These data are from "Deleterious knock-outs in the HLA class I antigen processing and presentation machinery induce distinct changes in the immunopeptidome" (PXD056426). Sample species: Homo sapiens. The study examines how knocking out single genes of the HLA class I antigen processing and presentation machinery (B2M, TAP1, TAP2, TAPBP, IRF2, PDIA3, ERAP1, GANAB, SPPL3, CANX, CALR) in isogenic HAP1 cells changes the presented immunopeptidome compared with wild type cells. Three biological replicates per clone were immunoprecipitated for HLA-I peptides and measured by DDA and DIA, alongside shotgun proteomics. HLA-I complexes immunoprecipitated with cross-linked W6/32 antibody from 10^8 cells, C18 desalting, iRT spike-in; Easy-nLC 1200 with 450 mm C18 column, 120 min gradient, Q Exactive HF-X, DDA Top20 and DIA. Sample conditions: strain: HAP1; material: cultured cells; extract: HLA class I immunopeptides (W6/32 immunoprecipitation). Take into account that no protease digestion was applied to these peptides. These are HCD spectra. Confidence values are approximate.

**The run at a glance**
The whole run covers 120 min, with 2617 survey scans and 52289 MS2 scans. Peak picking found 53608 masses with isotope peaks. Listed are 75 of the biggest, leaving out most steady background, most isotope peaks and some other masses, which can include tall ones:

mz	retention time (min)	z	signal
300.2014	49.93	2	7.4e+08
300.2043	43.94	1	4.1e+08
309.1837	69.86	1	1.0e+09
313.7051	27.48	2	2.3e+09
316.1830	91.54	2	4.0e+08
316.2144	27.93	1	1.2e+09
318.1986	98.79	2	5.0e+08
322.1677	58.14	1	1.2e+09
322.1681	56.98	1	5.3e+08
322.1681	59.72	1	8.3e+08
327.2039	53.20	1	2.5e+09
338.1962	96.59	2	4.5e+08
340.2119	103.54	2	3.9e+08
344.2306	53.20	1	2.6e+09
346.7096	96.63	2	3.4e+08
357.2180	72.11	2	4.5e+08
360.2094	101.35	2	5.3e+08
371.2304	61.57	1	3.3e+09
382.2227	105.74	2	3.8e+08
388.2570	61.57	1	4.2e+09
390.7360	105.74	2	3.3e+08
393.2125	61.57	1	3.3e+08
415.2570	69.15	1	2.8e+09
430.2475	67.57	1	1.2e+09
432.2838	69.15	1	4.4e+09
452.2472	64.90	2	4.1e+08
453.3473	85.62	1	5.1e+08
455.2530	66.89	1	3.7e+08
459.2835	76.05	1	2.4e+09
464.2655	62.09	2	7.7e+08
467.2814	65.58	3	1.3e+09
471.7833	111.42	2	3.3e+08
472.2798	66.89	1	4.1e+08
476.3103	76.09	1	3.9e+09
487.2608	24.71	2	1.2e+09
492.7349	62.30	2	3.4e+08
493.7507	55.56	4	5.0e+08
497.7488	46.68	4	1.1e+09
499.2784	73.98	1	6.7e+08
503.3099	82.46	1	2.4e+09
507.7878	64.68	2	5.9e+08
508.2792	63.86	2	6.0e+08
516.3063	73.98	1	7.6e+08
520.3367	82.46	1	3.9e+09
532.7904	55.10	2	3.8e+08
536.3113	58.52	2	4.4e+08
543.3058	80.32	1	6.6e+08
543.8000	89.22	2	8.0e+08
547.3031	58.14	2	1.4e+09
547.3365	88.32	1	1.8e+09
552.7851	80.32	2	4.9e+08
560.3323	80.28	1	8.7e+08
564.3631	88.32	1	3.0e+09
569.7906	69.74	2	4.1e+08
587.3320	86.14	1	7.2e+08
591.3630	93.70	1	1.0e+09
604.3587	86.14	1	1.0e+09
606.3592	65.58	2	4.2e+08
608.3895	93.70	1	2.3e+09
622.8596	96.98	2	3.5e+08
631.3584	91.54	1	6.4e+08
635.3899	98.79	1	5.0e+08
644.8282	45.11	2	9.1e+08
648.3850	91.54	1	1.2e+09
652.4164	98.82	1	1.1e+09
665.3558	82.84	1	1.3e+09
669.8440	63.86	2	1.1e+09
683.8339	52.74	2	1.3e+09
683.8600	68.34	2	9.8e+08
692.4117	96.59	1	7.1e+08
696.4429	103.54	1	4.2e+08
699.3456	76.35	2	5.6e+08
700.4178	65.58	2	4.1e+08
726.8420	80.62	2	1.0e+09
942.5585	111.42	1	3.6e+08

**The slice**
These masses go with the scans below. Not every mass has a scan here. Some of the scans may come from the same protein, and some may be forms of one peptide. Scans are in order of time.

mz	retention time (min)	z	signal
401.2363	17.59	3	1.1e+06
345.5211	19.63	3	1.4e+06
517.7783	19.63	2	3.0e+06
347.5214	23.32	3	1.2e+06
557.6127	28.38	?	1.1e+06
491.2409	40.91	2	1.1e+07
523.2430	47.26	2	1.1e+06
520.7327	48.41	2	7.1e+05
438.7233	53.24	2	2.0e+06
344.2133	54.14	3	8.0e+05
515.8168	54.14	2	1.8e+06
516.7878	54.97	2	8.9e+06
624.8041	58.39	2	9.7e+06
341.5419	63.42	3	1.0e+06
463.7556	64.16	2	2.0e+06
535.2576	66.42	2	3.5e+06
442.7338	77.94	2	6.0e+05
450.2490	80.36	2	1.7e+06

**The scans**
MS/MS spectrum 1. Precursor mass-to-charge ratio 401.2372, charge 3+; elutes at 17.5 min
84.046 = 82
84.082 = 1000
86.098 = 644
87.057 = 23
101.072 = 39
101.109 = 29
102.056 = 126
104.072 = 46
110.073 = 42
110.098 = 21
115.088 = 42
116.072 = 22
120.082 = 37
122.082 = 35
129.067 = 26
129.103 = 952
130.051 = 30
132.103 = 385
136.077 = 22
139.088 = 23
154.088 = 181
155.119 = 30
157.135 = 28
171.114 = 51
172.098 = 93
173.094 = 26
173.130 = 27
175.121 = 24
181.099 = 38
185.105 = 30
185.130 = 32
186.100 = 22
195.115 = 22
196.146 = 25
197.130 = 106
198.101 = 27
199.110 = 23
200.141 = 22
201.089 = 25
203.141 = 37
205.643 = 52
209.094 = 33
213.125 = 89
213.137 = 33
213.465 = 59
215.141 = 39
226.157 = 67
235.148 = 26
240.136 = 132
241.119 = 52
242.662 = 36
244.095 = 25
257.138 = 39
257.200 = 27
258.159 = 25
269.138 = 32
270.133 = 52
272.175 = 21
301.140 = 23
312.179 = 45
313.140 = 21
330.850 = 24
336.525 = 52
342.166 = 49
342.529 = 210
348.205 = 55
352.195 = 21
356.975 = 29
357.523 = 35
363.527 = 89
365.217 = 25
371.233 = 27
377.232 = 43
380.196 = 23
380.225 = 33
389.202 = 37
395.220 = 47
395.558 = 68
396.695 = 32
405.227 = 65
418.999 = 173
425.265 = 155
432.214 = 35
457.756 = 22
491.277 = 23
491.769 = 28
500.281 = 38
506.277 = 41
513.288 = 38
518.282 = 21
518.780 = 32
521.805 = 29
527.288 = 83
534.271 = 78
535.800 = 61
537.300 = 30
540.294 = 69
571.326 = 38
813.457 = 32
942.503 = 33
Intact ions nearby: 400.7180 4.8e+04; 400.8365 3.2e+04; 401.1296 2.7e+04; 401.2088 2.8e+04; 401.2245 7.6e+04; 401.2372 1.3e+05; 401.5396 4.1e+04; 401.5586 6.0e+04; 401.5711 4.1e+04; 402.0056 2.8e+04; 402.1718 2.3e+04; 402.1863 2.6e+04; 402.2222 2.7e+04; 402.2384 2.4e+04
What each peak is: 116.072 y1 +P, 215.141 y2 +V, 312.179 y3 +P, 425.265 y4 +I, 540.294 y5 +D, 537.300 y9(2+), 371.233 b3 +KLE, 534.271 b4 +Y, 389.202 b6(2+) +KD, 813.457 y7-H2O, 942.503 y8-H2O, 380.196 b6-H2O(2+), 101.109 a1, 395.220 p-H2O(3+), 395.558 p-NH3(3+), 84.046 imm. E-H2O, 84.082 imm. K-NH3, 86.098 imm. L/I, 102.056 imm. E, 136.077 imm. Y
Possible sequences: {"KLEYKDIPVP": "very likely"}

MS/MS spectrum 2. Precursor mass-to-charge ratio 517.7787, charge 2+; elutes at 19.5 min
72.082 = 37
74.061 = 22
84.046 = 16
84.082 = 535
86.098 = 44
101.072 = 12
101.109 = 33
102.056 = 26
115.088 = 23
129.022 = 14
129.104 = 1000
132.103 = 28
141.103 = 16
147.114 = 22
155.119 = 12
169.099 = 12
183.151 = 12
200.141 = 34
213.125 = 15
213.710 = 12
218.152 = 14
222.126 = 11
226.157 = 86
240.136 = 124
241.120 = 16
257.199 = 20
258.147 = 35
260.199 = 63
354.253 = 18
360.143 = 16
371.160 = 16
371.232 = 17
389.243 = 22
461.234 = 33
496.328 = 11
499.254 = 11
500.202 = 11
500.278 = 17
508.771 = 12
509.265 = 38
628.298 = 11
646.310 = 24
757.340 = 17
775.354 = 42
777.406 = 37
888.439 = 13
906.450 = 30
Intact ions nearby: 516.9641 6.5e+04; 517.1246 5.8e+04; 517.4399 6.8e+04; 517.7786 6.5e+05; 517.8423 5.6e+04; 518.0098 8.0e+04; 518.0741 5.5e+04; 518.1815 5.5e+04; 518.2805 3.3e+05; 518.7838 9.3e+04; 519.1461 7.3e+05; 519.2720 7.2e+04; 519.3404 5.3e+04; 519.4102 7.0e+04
What each peak is: 132.103 y1 +L, 260.199 y2 +K, 389.243 y3 +E, 777.406 y7, 906.450 y8 +E, 258.147 b2 +KE, 646.310 b6, 775.354 b7 +E, 371.232 y3-H2O, 500.278 y4-H2O, 888.439 y8-H2O, 240.136 b2-H2O, 241.120 b2-NH3, 499.254 b5-H2O, 628.298 b6-H2O, 757.340 b7-H2O, 101.109 a1, 508.771 p-H2O(2+), 509.265 p-NH3(2+), 360.143 internal-TEE, 74.061 imm. T, 84.046 imm. E-H2O, 84.082 imm. K-NH3, 86.098 imm. L/I, 102.056 imm. E
Possible sequences: {"KESATEEKL": "near certain"}

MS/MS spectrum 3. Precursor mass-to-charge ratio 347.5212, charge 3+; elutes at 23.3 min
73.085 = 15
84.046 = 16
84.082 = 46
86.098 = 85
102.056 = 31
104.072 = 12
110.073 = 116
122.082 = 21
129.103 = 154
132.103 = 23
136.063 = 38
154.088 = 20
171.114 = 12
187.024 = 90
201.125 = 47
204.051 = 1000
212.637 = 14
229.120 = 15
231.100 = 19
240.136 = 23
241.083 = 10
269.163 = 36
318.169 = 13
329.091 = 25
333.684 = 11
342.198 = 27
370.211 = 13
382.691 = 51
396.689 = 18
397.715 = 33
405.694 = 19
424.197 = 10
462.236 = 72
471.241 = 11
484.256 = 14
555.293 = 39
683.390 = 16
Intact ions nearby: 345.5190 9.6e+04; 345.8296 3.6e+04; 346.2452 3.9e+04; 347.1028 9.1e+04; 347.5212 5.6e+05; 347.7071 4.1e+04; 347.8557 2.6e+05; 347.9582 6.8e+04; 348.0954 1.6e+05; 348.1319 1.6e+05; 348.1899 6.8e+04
What each peak is: 132.103 y1 +L, 269.163 y2 +H, 370.211 y3 +T, 484.256 y4 +N, 555.293 y5 +A, 683.390 y6 +K, 342.198 y6(2+), 471.241 y8(2+) +EE, 229.120 b2 +VE, 333.684 y6-NH3(2+), 397.715 y7-H2O(2+), 462.236 y8-H2O(2+), 201.125 a2, 424.197 internal-ANTH, 84.046 imm. E-H2O, 84.082 imm. K-NH3, 86.098 imm. L/I, 102.056 imm. E, 110.073 imm. H
Possible sequences: {"VEEKANTHL": "near certain"}

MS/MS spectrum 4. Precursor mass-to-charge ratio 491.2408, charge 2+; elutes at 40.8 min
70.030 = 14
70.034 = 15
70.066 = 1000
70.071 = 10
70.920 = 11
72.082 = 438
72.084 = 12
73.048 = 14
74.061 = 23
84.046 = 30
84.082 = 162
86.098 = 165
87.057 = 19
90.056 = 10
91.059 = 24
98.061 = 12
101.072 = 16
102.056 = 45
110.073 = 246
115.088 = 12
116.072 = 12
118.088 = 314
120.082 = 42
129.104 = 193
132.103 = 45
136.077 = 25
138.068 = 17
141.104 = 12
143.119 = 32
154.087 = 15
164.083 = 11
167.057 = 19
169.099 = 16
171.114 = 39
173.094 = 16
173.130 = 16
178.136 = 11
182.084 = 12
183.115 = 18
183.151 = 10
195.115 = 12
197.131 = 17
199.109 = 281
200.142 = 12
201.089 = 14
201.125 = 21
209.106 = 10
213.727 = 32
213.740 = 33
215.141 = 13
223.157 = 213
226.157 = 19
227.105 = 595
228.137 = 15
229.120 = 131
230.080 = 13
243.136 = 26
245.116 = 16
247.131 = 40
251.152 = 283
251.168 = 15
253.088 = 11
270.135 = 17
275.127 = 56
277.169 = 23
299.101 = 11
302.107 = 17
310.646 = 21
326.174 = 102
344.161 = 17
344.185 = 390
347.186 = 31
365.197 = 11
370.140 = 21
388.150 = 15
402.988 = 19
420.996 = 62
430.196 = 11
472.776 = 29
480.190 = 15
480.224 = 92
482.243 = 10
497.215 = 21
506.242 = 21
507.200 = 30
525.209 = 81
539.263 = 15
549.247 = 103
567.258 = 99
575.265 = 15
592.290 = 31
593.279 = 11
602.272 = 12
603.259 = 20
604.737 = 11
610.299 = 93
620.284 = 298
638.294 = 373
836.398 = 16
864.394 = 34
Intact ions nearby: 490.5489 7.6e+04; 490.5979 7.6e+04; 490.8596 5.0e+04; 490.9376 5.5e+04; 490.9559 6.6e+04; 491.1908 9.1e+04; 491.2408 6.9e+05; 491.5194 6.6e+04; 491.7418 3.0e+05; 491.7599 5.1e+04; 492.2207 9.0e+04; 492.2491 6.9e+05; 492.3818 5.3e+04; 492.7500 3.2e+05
What each peak is: 118.088 y1 +V, 247.131 y2 +E, 344.185 y3 +P, 251.152 b2 +HI, 365.197 b3 +N, 480.224 b4 +D, 567.258 b5 +S, 638.294 b6 +A, 864.394 b8 +PE, 229.120 y2-H2O, 326.174 y3-H2O, 347.186 b3-H2O, 549.247 b5-H2O, 275.127 b5-H2O(2+), 620.284 b6-H2O, 310.646 b6-H2O(2+), 223.157 a2, 539.263 a5, 610.299 a6, 836.398 a8, 141.104 internal-AP-CO, 169.099 internal-AP, 199.109 internal-PE-CO, 200.142 internal-IN-CO, 227.105 internal-PE, 228.137 internal-IN, 230.080 internal-ND, 388.150 internal-NDSA, 430.196 internal-INDS, 70.066 imm. P, 72.082 imm. V, 84.046 imm. E-H2O, 86.098 imm. L/I, 87.057 imm. N, 102.056 imm. E, 110.073 imm. H
Possible sequences: {"HINDSAPEV": "near certain"}

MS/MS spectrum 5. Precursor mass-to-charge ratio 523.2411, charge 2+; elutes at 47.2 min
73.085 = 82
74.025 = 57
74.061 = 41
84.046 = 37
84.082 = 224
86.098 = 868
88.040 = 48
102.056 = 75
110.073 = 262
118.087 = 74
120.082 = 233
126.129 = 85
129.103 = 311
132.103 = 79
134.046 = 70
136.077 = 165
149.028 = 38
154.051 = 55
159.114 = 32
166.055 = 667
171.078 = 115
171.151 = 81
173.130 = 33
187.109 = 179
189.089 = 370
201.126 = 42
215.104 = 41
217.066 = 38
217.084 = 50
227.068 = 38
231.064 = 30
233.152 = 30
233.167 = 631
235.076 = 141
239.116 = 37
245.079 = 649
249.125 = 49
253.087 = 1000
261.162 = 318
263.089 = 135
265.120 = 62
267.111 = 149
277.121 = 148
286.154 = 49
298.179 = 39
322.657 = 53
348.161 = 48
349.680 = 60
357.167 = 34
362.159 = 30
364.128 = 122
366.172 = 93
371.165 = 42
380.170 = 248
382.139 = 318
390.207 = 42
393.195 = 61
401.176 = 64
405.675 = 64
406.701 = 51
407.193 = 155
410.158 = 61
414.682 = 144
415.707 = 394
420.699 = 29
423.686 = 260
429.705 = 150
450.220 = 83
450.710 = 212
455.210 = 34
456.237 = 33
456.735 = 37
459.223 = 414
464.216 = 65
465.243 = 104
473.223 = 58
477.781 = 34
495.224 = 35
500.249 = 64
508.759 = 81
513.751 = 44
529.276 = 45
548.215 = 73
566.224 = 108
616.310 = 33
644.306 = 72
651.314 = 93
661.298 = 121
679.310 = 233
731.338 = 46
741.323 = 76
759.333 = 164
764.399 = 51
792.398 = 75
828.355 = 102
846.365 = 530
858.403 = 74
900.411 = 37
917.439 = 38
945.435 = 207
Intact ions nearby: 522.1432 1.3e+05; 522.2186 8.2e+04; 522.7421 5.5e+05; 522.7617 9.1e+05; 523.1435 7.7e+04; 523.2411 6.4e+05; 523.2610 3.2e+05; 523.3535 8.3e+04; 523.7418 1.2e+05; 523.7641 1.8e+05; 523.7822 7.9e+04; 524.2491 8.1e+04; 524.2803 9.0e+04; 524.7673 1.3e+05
What each peak is: no assignments
Possible sequences: unassigned

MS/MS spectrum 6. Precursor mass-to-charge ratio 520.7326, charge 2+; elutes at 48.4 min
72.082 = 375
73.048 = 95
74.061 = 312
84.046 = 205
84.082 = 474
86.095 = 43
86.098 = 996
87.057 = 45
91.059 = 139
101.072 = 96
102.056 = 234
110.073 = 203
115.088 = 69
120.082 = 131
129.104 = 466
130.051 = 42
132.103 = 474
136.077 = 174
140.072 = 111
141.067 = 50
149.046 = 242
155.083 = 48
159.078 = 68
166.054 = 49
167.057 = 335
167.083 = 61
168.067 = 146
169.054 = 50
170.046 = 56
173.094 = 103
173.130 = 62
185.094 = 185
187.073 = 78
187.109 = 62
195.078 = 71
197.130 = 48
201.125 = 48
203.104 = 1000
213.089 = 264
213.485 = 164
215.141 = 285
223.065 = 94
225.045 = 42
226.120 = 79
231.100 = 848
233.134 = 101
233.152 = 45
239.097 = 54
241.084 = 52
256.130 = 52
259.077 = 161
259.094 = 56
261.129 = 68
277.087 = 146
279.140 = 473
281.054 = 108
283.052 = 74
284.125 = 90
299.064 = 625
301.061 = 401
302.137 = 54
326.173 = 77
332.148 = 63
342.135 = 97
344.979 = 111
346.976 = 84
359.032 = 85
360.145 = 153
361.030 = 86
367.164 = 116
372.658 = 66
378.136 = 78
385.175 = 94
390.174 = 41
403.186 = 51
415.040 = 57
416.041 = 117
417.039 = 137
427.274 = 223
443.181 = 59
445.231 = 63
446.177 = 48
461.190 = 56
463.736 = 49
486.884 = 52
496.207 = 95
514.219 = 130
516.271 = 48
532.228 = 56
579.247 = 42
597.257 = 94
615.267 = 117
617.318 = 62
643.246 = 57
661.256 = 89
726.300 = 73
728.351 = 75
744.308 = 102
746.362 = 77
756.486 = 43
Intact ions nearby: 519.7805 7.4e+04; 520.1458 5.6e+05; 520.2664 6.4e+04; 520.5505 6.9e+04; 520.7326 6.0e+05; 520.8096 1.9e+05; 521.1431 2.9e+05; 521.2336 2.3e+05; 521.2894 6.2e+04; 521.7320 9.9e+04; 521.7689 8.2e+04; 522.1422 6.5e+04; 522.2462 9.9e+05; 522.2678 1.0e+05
What each peak is: 132.103 y1 +L, 279.140 y2 +M(ox), 231.100 b2 +TE, 360.145 b3 +E, 461.190 b4 +T, 532.228 b5 +A, 215.141 y2-CH4SO, 261.129 y2-H2O, 390.174 y3-H2O, 445.231 y4-CH4SO, 516.271 y5-CH4SO, 617.318 y6-CH4SO, 746.362 y7-CH4SO, 213.089 b2-H2O, 342.135 b3-H2O, 443.181 b4-H2O, 514.219 b5-H2O, 615.267 b6-H2O, 744.308 b7-H2O, 74.061 a1, 203.104 a2, 332.148 a3, 284.125 internal-ETA-H2O, 302.137 internal-ETA, 378.136 internal-TEM(ox), 403.186 internal-ETAT, 84.046 imm. E-H2O, 86.098 imm. L/I, 102.056 imm. E
Possible sequences: {"TEETATEM(ox)L": "near certain"}

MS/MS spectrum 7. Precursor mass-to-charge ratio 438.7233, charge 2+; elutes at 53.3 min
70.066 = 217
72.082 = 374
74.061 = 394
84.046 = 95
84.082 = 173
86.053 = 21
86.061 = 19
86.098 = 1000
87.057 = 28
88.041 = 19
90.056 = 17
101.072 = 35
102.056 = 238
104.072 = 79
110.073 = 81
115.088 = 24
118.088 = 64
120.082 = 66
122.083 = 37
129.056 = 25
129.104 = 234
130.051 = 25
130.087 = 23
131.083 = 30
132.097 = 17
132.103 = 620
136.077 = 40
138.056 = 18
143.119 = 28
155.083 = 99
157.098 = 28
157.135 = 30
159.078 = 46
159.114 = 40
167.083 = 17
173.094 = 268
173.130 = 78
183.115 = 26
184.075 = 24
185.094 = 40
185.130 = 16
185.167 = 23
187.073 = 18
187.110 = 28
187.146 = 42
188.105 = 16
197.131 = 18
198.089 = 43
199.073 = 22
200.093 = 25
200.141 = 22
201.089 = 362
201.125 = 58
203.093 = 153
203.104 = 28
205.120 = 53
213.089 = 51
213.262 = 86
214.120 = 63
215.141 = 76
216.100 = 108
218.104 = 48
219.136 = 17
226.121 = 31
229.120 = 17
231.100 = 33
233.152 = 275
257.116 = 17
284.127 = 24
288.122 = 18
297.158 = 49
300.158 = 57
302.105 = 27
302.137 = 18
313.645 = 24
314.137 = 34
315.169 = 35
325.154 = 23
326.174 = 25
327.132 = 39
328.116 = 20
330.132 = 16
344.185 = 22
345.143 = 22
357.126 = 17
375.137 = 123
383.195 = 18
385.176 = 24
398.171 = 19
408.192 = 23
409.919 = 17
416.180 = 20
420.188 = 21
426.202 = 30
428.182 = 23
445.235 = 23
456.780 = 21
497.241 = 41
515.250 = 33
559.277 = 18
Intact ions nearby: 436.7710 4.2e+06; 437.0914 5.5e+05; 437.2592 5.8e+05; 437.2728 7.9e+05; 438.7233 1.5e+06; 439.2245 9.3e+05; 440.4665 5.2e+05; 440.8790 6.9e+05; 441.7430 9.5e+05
What each peak is: 132.103 y1 +L, 233.152 y2 +T, 201.089 b2 +AE, 300.158 b3 +V, 515.250 b5 +NT, 215.141 y2-H2O, 344.185 y3-H2O, 445.235 y4-H2O, 559.277 y5-H2O, 497.241 b5-H2O, 173.094 a2, 188.105 internal-NT-CO, 198.089 internal-NT-H2O, 201.125 internal-EV-CO, 203.104 internal-TE-CO, 213.089 internal-TE-H2O, 214.120 internal-VN, 216.100 internal-NT, 229.120 internal-EV, 231.100 internal-TE, 297.158 internal-VNT-H2O, 315.169 internal-VNT, 327.132 internal-NTE-H2O, 345.143 internal-NTE, 72.082 imm. V, 74.061 imm. T, 84.046 imm. E-H2O, 86.098 imm. L/I, 87.057 imm. N, 102.056 imm. E
Possible sequences: {"AEVNTETL": "likely"}

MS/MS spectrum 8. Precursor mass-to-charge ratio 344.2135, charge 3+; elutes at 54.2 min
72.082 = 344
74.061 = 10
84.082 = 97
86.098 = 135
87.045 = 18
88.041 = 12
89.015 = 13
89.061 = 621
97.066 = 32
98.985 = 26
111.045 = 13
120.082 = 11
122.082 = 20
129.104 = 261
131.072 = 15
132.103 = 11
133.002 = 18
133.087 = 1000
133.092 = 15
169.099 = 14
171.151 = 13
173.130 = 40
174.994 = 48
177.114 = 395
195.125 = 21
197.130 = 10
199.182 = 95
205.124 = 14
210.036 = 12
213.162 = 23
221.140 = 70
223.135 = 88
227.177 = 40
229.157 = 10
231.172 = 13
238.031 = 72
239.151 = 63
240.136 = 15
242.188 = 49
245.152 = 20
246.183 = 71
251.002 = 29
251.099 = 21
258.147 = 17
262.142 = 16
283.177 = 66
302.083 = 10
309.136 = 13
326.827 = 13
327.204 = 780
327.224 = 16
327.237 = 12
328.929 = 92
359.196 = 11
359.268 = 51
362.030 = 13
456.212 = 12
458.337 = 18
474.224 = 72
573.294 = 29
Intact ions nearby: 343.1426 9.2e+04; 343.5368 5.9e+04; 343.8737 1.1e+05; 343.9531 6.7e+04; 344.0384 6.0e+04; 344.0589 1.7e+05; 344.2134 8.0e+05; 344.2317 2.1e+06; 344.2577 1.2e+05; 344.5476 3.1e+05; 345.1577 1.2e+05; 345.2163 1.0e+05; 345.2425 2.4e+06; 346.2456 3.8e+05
What each peak is: 246.183 y2 +KV, 359.268 y3 +L, 458.337 y4 +V, 258.147 b2 +KE, 359.196 b3 +T, 474.224 b4 +D, 573.294 b5 +V, 229.157 y2-NH3, 240.136 b2-H2O, 456.212 b4-H2O, 72.082 imm. V, 74.061 imm. T, 84.082 imm. K-NH3, 86.098 imm. L/I, 88.041 imm. D
Possible sequences: {"KETDVVLKV": "near certain"}

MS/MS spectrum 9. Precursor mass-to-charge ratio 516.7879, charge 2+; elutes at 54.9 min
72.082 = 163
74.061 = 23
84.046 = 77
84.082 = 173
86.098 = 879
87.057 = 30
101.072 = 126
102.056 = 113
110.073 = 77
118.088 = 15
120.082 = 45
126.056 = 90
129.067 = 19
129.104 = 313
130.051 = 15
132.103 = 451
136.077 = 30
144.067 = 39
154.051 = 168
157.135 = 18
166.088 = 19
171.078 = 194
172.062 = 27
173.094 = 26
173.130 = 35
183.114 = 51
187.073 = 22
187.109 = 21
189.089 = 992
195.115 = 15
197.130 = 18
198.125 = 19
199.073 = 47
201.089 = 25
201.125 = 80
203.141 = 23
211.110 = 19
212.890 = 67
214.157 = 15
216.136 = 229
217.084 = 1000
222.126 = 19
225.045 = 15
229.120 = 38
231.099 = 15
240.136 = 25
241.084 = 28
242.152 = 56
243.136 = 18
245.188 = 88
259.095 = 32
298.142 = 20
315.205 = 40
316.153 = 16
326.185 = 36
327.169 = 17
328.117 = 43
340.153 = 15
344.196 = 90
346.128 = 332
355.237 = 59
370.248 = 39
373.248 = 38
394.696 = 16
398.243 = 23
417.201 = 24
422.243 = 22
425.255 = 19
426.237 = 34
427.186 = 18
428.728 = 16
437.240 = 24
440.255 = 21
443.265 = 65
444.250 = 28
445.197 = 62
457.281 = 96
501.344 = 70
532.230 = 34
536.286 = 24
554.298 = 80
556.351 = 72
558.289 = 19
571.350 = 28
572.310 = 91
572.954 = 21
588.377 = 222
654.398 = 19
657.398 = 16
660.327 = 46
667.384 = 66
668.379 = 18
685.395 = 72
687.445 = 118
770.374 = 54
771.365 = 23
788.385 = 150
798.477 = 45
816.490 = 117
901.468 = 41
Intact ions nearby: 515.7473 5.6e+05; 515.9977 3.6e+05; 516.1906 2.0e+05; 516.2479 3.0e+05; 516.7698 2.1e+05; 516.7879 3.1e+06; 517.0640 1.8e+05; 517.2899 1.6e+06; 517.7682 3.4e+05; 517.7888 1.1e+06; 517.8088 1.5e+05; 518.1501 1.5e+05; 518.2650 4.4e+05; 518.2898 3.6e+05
What each peak is: 132.103 y1 +L, 245.188 y2 +L, 373.248 y3 +Q, 501.344 y4 +K, 588.377 y5 +S, 687.445 y6 +V, 816.490 y7 +E, 217.084 b2 +SE, 346.128 b3 +E, 445.197 b4 +V, 532.230 b5 +S, 660.327 b6 +K, 788.385 b7 +Q, 394.696 b7(2+), 901.468 b8 +L, 355.237 y3-H2O, 571.350 y5-NH3, 798.477 y7-H2O, 199.073 b2-H2O, 328.117 b3-H2O, 427.186 b4-H2O, 770.374 b7-H2O, 771.365 b7-NH3, 189.089 a2, 417.201 a4, 187.109 internal-VS, 198.125 internal-SK-H2O, 201.125 internal-EV-CO, 211.110 internal-EV-H2O, 214.157 internal-QL-CO, 216.136 internal-SK, 229.120 internal-EV, 231.099 internal-EE-CO, 241.084 internal-EE-H2O, 242.152 internal-QL, 259.095 internal-EE, 298.142 internal-EVS-H2O, 315.205 internal-VSK, 316.153 internal-EVS, 326.185 internal-SKQ-H2O, 344.196 internal-SKQ, 370.248 internal-KQL, 443.265 internal-VSKQ, 444.250 internal-EVSK, 457.281 internal-SKQL, 72.082 imm. V, 84.046 imm. E-H2O, 84.082 imm. K-NH3, 86.098 imm. L/I, 101.072 imm. Q, 102.056 imm. E
Possible sequences: {"SEEVSKQLL": "near certain"}

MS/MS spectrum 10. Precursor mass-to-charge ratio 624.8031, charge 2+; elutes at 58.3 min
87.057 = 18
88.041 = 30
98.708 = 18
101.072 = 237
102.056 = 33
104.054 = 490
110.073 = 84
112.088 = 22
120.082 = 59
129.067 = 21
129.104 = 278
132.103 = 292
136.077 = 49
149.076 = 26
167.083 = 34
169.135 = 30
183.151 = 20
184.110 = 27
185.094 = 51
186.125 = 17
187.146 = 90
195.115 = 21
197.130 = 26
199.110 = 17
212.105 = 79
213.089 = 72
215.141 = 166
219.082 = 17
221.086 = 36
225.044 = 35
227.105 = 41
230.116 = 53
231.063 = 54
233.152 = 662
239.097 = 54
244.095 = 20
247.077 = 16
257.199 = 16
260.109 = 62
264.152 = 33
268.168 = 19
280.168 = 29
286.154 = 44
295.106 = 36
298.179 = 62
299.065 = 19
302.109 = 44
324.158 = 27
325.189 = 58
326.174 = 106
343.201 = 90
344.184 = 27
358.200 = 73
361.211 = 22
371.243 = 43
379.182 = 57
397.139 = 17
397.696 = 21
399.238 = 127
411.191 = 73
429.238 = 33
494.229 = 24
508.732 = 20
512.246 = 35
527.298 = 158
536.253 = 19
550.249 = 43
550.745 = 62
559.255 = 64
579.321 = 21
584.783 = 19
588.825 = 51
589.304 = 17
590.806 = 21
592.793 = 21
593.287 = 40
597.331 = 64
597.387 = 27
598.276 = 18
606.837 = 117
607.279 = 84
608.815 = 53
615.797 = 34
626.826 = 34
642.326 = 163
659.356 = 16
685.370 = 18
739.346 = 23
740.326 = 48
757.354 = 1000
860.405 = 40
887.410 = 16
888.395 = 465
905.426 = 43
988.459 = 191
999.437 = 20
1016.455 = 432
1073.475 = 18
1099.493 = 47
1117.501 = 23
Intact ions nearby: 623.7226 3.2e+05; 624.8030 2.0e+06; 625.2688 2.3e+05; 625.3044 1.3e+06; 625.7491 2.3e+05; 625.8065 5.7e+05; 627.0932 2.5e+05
What each peak is: 132.103 y1 +L, 233.152 y2 +T, 361.211 y3 +Q, 607.279 y5 +DM, 286.154 b2 +RE, 399.238 b3 +I, 527.298 b4 +Q, 642.326 b5 +D, 757.354 b6 +D, 379.182 b6(2+), 888.395 b7 +M, 1016.455 b8 +Q, 508.732 b8(2+), 1117.501 b9 +T, 559.255 b9(2+), 215.141 y2-H2O, 343.201 y3-H2O, 344.184 y3-NH3, 739.346 b6-H2O, 740.326 b6-NH3, 999.437 b8-NH3, 1099.493 b9-H2O, 550.249 b9-H2O(2+), 550.745 b9-NH3(2+), 371.243 a3, 860.405 a7, 988.459 a8, 615.797 p-H2O(2+), 212.105 internal-QT-H2O, 219.082 internal-DM-CO, 230.116 internal-QT, 231.063 internal-DD, 244.095 internal-QD, 247.077 internal-DM, 260.109 internal-MQ, 88.041 imm. D, 101.072 imm. Q, 102.056 imm. E, 104.054 imm. M, 112.088 imm. R-NH3
Possible sequences: {"REIQDDMQTL": "near certain"}

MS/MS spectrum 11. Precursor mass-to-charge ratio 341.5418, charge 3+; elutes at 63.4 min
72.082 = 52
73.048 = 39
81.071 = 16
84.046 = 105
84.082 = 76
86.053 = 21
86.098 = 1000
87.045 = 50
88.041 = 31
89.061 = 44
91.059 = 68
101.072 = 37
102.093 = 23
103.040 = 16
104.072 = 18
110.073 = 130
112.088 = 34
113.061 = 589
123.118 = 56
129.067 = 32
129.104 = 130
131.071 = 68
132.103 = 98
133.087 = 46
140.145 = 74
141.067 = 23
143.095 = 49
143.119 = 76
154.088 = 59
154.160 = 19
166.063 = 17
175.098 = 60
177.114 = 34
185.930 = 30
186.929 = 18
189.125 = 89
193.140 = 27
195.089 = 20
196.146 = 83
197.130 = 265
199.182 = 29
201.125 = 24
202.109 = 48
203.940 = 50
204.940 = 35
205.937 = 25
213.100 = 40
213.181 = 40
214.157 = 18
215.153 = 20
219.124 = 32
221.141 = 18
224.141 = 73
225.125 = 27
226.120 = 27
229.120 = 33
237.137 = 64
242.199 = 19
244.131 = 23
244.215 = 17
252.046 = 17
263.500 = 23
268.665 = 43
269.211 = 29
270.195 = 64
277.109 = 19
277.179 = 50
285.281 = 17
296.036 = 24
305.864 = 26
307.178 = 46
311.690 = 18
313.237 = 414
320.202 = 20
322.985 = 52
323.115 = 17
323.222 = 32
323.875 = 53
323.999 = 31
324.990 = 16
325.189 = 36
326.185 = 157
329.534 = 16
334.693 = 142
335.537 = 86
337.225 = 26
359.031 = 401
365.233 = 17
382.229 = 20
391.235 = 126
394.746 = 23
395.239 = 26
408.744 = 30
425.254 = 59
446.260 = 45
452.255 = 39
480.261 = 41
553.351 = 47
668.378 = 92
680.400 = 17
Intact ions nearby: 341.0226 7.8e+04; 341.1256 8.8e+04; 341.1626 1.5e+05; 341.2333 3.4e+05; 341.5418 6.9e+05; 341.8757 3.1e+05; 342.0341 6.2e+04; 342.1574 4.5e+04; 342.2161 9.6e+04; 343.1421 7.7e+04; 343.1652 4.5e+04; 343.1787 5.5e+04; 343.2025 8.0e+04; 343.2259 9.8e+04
What each peak is: 132.103 y1 +L, 189.125 y2 +G, 326.185 y3 +H, 425.254 y4 +V, 553.351 y5 +K, 277.179 y5(2+), 668.378 y6 +D, 334.693 y6(2+), 391.235 y7(2+) +L, 446.260 b8(2+), 268.665 y5-NH3(2+), 382.229 y7-H2O(2+), 224.141 b2-H2O, 225.125 b2-NH3, 337.225 b3-H2O, 452.255 b4-H2O, 680.400 b6-NH3, 408.744 b7-H2O(2+), 101.072 a1, 214.157 a2, 335.537 p-H2O(3+), 365.233 internal-KVH, 480.261 internal-DKVH, 72.082 imm. V, 84.046 imm. Q-NH3, 84.082 imm. K-NH3, 86.098 imm. L/I, 88.041 imm. D, 110.073 imm. H
Possible sequences: {"QLLDKVHGL": "near certain"}

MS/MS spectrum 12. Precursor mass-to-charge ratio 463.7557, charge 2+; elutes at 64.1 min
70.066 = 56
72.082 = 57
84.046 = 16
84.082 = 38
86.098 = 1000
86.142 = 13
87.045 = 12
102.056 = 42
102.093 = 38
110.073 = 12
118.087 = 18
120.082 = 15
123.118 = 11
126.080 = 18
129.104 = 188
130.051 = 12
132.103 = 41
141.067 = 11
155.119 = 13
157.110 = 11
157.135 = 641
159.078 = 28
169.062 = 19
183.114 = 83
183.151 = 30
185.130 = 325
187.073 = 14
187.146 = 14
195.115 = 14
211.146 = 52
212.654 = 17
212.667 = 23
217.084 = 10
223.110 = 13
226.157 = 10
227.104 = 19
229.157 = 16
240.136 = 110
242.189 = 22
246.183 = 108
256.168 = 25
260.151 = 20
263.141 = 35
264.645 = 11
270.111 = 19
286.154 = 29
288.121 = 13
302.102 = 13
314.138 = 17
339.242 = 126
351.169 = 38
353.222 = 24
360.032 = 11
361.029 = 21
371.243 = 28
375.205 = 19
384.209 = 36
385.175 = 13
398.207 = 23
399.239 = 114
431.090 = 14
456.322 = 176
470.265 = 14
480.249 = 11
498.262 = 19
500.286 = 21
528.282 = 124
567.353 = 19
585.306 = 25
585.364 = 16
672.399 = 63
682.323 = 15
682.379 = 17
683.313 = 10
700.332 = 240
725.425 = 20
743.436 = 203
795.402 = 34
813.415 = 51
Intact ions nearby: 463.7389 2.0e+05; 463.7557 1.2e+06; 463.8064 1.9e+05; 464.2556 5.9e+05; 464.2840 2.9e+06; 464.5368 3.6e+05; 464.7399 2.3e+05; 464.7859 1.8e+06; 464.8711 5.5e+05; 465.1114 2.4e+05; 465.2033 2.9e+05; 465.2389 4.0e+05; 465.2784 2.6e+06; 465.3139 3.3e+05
What each peak is: 132.103 y1 +L, 159.078 b2 +SA, 682.323 b7, 795.402 b8 +L, 398.207 b8(2+), 141.067 b2-H2O, 86.098 imm. L/I, 110.073 imm. H
Possible sequences: {"SAHALSDLL": "likely", "IKEEASHL": "long shot"}

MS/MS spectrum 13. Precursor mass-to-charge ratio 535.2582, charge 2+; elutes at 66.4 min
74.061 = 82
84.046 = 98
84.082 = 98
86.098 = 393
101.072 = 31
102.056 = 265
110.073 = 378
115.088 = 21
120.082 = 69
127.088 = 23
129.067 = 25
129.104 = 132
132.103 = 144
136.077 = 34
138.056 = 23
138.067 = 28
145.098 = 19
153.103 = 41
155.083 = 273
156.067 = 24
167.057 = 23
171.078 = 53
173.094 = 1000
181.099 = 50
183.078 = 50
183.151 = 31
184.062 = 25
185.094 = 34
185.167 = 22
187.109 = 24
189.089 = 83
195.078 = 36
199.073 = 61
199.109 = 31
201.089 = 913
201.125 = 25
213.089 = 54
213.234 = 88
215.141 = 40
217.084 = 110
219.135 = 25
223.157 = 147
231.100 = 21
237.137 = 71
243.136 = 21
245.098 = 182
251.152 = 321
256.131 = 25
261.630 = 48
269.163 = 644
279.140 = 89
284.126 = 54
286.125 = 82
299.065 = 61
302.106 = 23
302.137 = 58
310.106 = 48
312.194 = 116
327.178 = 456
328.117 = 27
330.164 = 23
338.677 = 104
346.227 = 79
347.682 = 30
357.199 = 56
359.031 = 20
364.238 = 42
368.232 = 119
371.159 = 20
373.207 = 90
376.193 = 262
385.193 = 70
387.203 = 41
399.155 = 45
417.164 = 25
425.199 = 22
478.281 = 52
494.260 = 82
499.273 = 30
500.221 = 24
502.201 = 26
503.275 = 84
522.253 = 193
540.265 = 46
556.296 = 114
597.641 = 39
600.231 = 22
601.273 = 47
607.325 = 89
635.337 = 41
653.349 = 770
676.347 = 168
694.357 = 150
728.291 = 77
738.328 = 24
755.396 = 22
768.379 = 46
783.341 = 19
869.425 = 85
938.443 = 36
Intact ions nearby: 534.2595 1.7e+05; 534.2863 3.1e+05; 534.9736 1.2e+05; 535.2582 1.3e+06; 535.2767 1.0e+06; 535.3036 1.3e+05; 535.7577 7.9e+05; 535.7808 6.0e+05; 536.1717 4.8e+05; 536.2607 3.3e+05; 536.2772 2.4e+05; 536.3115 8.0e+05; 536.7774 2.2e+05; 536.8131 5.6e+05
What each peak is: 132.103 y1 +L, 269.163 y2 +H, 368.232 y3 +V, 499.273 y4 +M, 556.296 y5 +G, 653.349 y6 +P, 327.178 y6(2+), 768.379 y7 +D, 869.425 y8 +T, 201.089 b2 +AE, 302.137 b3 +T, 417.164 b4 +D, 183.078 b2-H2O, 284.126 b3-H2O, 399.155 b4-H2O, 783.341 b8-H2O, 173.094 a2, 127.088 internal-PG-CO, 155.083 internal-PG, 185.094 internal-DP-CO, 189.089 internal-TD-CO, 199.073 internal-TD-H2O, 213.089 internal-DP, 217.084 internal-TD, 231.100 internal-ET, 237.137 internal-VH, 286.125 internal-PGM, 371.159 internal-TDPG, 385.193 internal-PGMV, 425.199 internal-GMVH, 522.253 internal-PGMVH, 74.061 imm. T, 84.046 imm. E-H2O, 86.098 imm. L/I, 102.056 imm. E, 110.073 imm. H
Possible sequences: {"AETDPGMVHL": "near certain"}
Probably mixed in: HLLNESPM(ox)L, charge 2, m/z 535.28; its peaks: 251.152 b2, 279.140 y2, 364.238 b3, 376.193 y3, 478.281 b4, 607.325 b5, 694.357 b6, 938.443 b8

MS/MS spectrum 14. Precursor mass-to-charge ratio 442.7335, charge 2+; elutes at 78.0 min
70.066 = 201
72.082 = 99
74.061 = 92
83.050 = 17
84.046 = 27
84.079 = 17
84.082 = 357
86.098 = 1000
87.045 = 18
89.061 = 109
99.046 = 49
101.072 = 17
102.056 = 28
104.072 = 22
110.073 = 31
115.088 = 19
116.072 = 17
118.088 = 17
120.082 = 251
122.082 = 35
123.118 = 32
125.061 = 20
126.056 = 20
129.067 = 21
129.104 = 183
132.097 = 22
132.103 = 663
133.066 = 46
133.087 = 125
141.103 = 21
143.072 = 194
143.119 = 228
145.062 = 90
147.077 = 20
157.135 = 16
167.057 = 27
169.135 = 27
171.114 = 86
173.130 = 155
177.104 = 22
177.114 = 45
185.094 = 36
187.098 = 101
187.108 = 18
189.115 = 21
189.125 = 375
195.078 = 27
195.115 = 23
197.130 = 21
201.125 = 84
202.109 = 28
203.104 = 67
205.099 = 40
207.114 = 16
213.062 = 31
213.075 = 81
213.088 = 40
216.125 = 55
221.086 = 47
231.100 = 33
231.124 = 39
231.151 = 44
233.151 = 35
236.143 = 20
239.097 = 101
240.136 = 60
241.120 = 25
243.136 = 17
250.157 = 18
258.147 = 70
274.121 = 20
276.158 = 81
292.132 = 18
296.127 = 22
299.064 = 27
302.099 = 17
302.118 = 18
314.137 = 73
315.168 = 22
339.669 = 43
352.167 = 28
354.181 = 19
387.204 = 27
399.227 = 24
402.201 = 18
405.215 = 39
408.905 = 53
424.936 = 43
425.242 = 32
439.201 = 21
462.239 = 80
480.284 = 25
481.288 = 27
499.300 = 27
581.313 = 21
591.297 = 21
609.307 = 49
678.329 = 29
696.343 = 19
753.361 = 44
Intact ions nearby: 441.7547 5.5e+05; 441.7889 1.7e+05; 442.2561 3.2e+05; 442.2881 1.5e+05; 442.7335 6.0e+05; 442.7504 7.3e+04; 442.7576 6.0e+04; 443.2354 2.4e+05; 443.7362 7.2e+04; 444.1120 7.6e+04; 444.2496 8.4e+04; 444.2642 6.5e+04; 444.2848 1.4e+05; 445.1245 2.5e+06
What each peak is: 132.103 y1 +L, 189.125 y2 +G, 276.158 y3 +S, 258.147 b2 +KE, 405.215 b3 +F, 462.239 b4 +G, 609.307 b5 +F, 696.343 b6 +S, 753.361 b7 +G, 171.114 y2-H2O, 240.136 b2-H2O, 241.120 b2-NH3, 387.204 b3-H2O, 591.297 b5-H2O, 678.329 b6-H2O, 339.669 b6-H2O(2+), 581.313 a5, 145.062 internal-SG, 177.104 internal-FG-CO, 205.099 internal-FG, 274.121 internal-GFS-H2O, 292.132 internal-GFS, 352.167 internal-FGF, 439.201 internal-FGFS, 84.046 imm. E-H2O, 84.082 imm. K-NH3, 86.098 imm. L/I, 102.056 imm. E, 120.082 imm. F
Possible sequences: {"KEFGFSGL": "near certain"}

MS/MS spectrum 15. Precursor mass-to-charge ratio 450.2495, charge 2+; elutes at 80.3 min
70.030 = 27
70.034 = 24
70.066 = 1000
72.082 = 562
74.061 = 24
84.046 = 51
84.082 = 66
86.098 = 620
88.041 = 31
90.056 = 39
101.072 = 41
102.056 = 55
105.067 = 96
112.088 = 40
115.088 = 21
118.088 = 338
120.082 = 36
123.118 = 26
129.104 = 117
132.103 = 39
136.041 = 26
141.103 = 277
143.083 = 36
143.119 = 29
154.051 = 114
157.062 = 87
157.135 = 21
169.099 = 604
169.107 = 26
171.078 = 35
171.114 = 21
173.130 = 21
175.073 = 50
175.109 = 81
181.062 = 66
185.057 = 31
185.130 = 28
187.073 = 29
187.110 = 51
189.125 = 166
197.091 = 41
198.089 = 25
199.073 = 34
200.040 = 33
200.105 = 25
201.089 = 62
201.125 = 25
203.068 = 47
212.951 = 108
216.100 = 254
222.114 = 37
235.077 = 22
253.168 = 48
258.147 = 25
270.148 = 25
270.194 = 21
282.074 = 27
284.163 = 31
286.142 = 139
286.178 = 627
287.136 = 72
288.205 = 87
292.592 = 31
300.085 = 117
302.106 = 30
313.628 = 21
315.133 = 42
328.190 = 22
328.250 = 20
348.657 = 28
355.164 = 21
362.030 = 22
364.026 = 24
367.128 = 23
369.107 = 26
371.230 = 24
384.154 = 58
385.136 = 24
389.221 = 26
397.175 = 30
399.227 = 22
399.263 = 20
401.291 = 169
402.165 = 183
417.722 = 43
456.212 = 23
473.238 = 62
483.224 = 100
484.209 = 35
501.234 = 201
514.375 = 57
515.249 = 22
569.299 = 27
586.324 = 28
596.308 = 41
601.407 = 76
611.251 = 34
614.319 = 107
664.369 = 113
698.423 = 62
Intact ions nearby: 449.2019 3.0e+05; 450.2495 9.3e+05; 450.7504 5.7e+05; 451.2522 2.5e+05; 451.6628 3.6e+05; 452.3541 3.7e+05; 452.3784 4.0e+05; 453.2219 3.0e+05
What each peak is: 118.088 y1 +V, 189.125 y2 +A, 286.178 y3 +P, 399.263 y4 +I, 216.100 b2 +SQ, 287.136 b3 +A, 402.165 b4 +D, 501.234 b5 +V, 614.319 b6 +I, 171.114 y2-H2O, 198.089 b2-H2O, 199.073 b2-NH3, 384.154 b4-H2O, 385.136 b4-NH3, 483.224 b5-H2O, 484.209 b5-NH3, 596.308 b6-H2O, 473.238 a5, 586.324 a6, 141.103 internal-PA-CO, 169.099 internal-PA, 187.073 internal-AD, 200.105 internal-QA, 286.142 internal-ADV, 315.133 internal-QAD, 328.190 internal-DVI, 399.227 internal-ADVI, 70.066 imm. P, 72.082 imm. V, 84.046 imm. Q-NH3, 86.098 imm. L/I, 88.041 imm. D, 101.072 imm. Q
Possible sequences: {"SQADVIPAV": "near certain"}

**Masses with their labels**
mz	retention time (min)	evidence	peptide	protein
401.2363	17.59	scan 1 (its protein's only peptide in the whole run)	KLEYKDIPVP	ADH1 of Saccharomyces cerevisiae, a contaminant (rests on one peptide)
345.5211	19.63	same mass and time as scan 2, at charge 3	KESATEEKL	DCTN2
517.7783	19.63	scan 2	KESATEEKL	DCTN2
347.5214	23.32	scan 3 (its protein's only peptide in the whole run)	VEEKANTHL	TTC19 (rests on one peptide)
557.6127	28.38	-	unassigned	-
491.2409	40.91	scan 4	HINDSAPEV	CKAP5
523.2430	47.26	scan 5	unassigned	-
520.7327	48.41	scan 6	TEETATEM(ox)L	AKAP12
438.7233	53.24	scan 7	AEVNTETL (uncertain)	-
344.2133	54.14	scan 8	KETDVVLKV	AKAP12
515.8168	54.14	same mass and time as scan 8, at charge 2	KETDVVLKV	AKAP12
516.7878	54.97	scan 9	SEEVSKQLL	AKAP12
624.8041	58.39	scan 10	REIQDDMQTL	SMCHD1
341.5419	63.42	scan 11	QLLDKVHGL	EMILIN3
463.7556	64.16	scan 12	SAHALSDLL (uncertain)	FRY, if the peptide is right
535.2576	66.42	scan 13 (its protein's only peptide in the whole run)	AETDPGMVHL	CNOT2 (rests on one peptide)
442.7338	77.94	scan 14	KEFGFSGL	CKAP5
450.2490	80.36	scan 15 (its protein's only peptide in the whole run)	SQADVIPAV	MOCOS (rests on one peptide)

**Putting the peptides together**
- Scans 4 and 14: 2 peptides of Cytoskeleton-associated protein 5 (CKAP5, Q14008). These scans cover residues 447-455 and 744-751 of its 2032 residues.
- Scans 6, 8 and 9: 3 peptides of A-kinase anchor protein 12 (AKAP12, Q02952). These scans cover residues 1088-1096, 1367-1375 and 1564-1572 of its 1782 residues.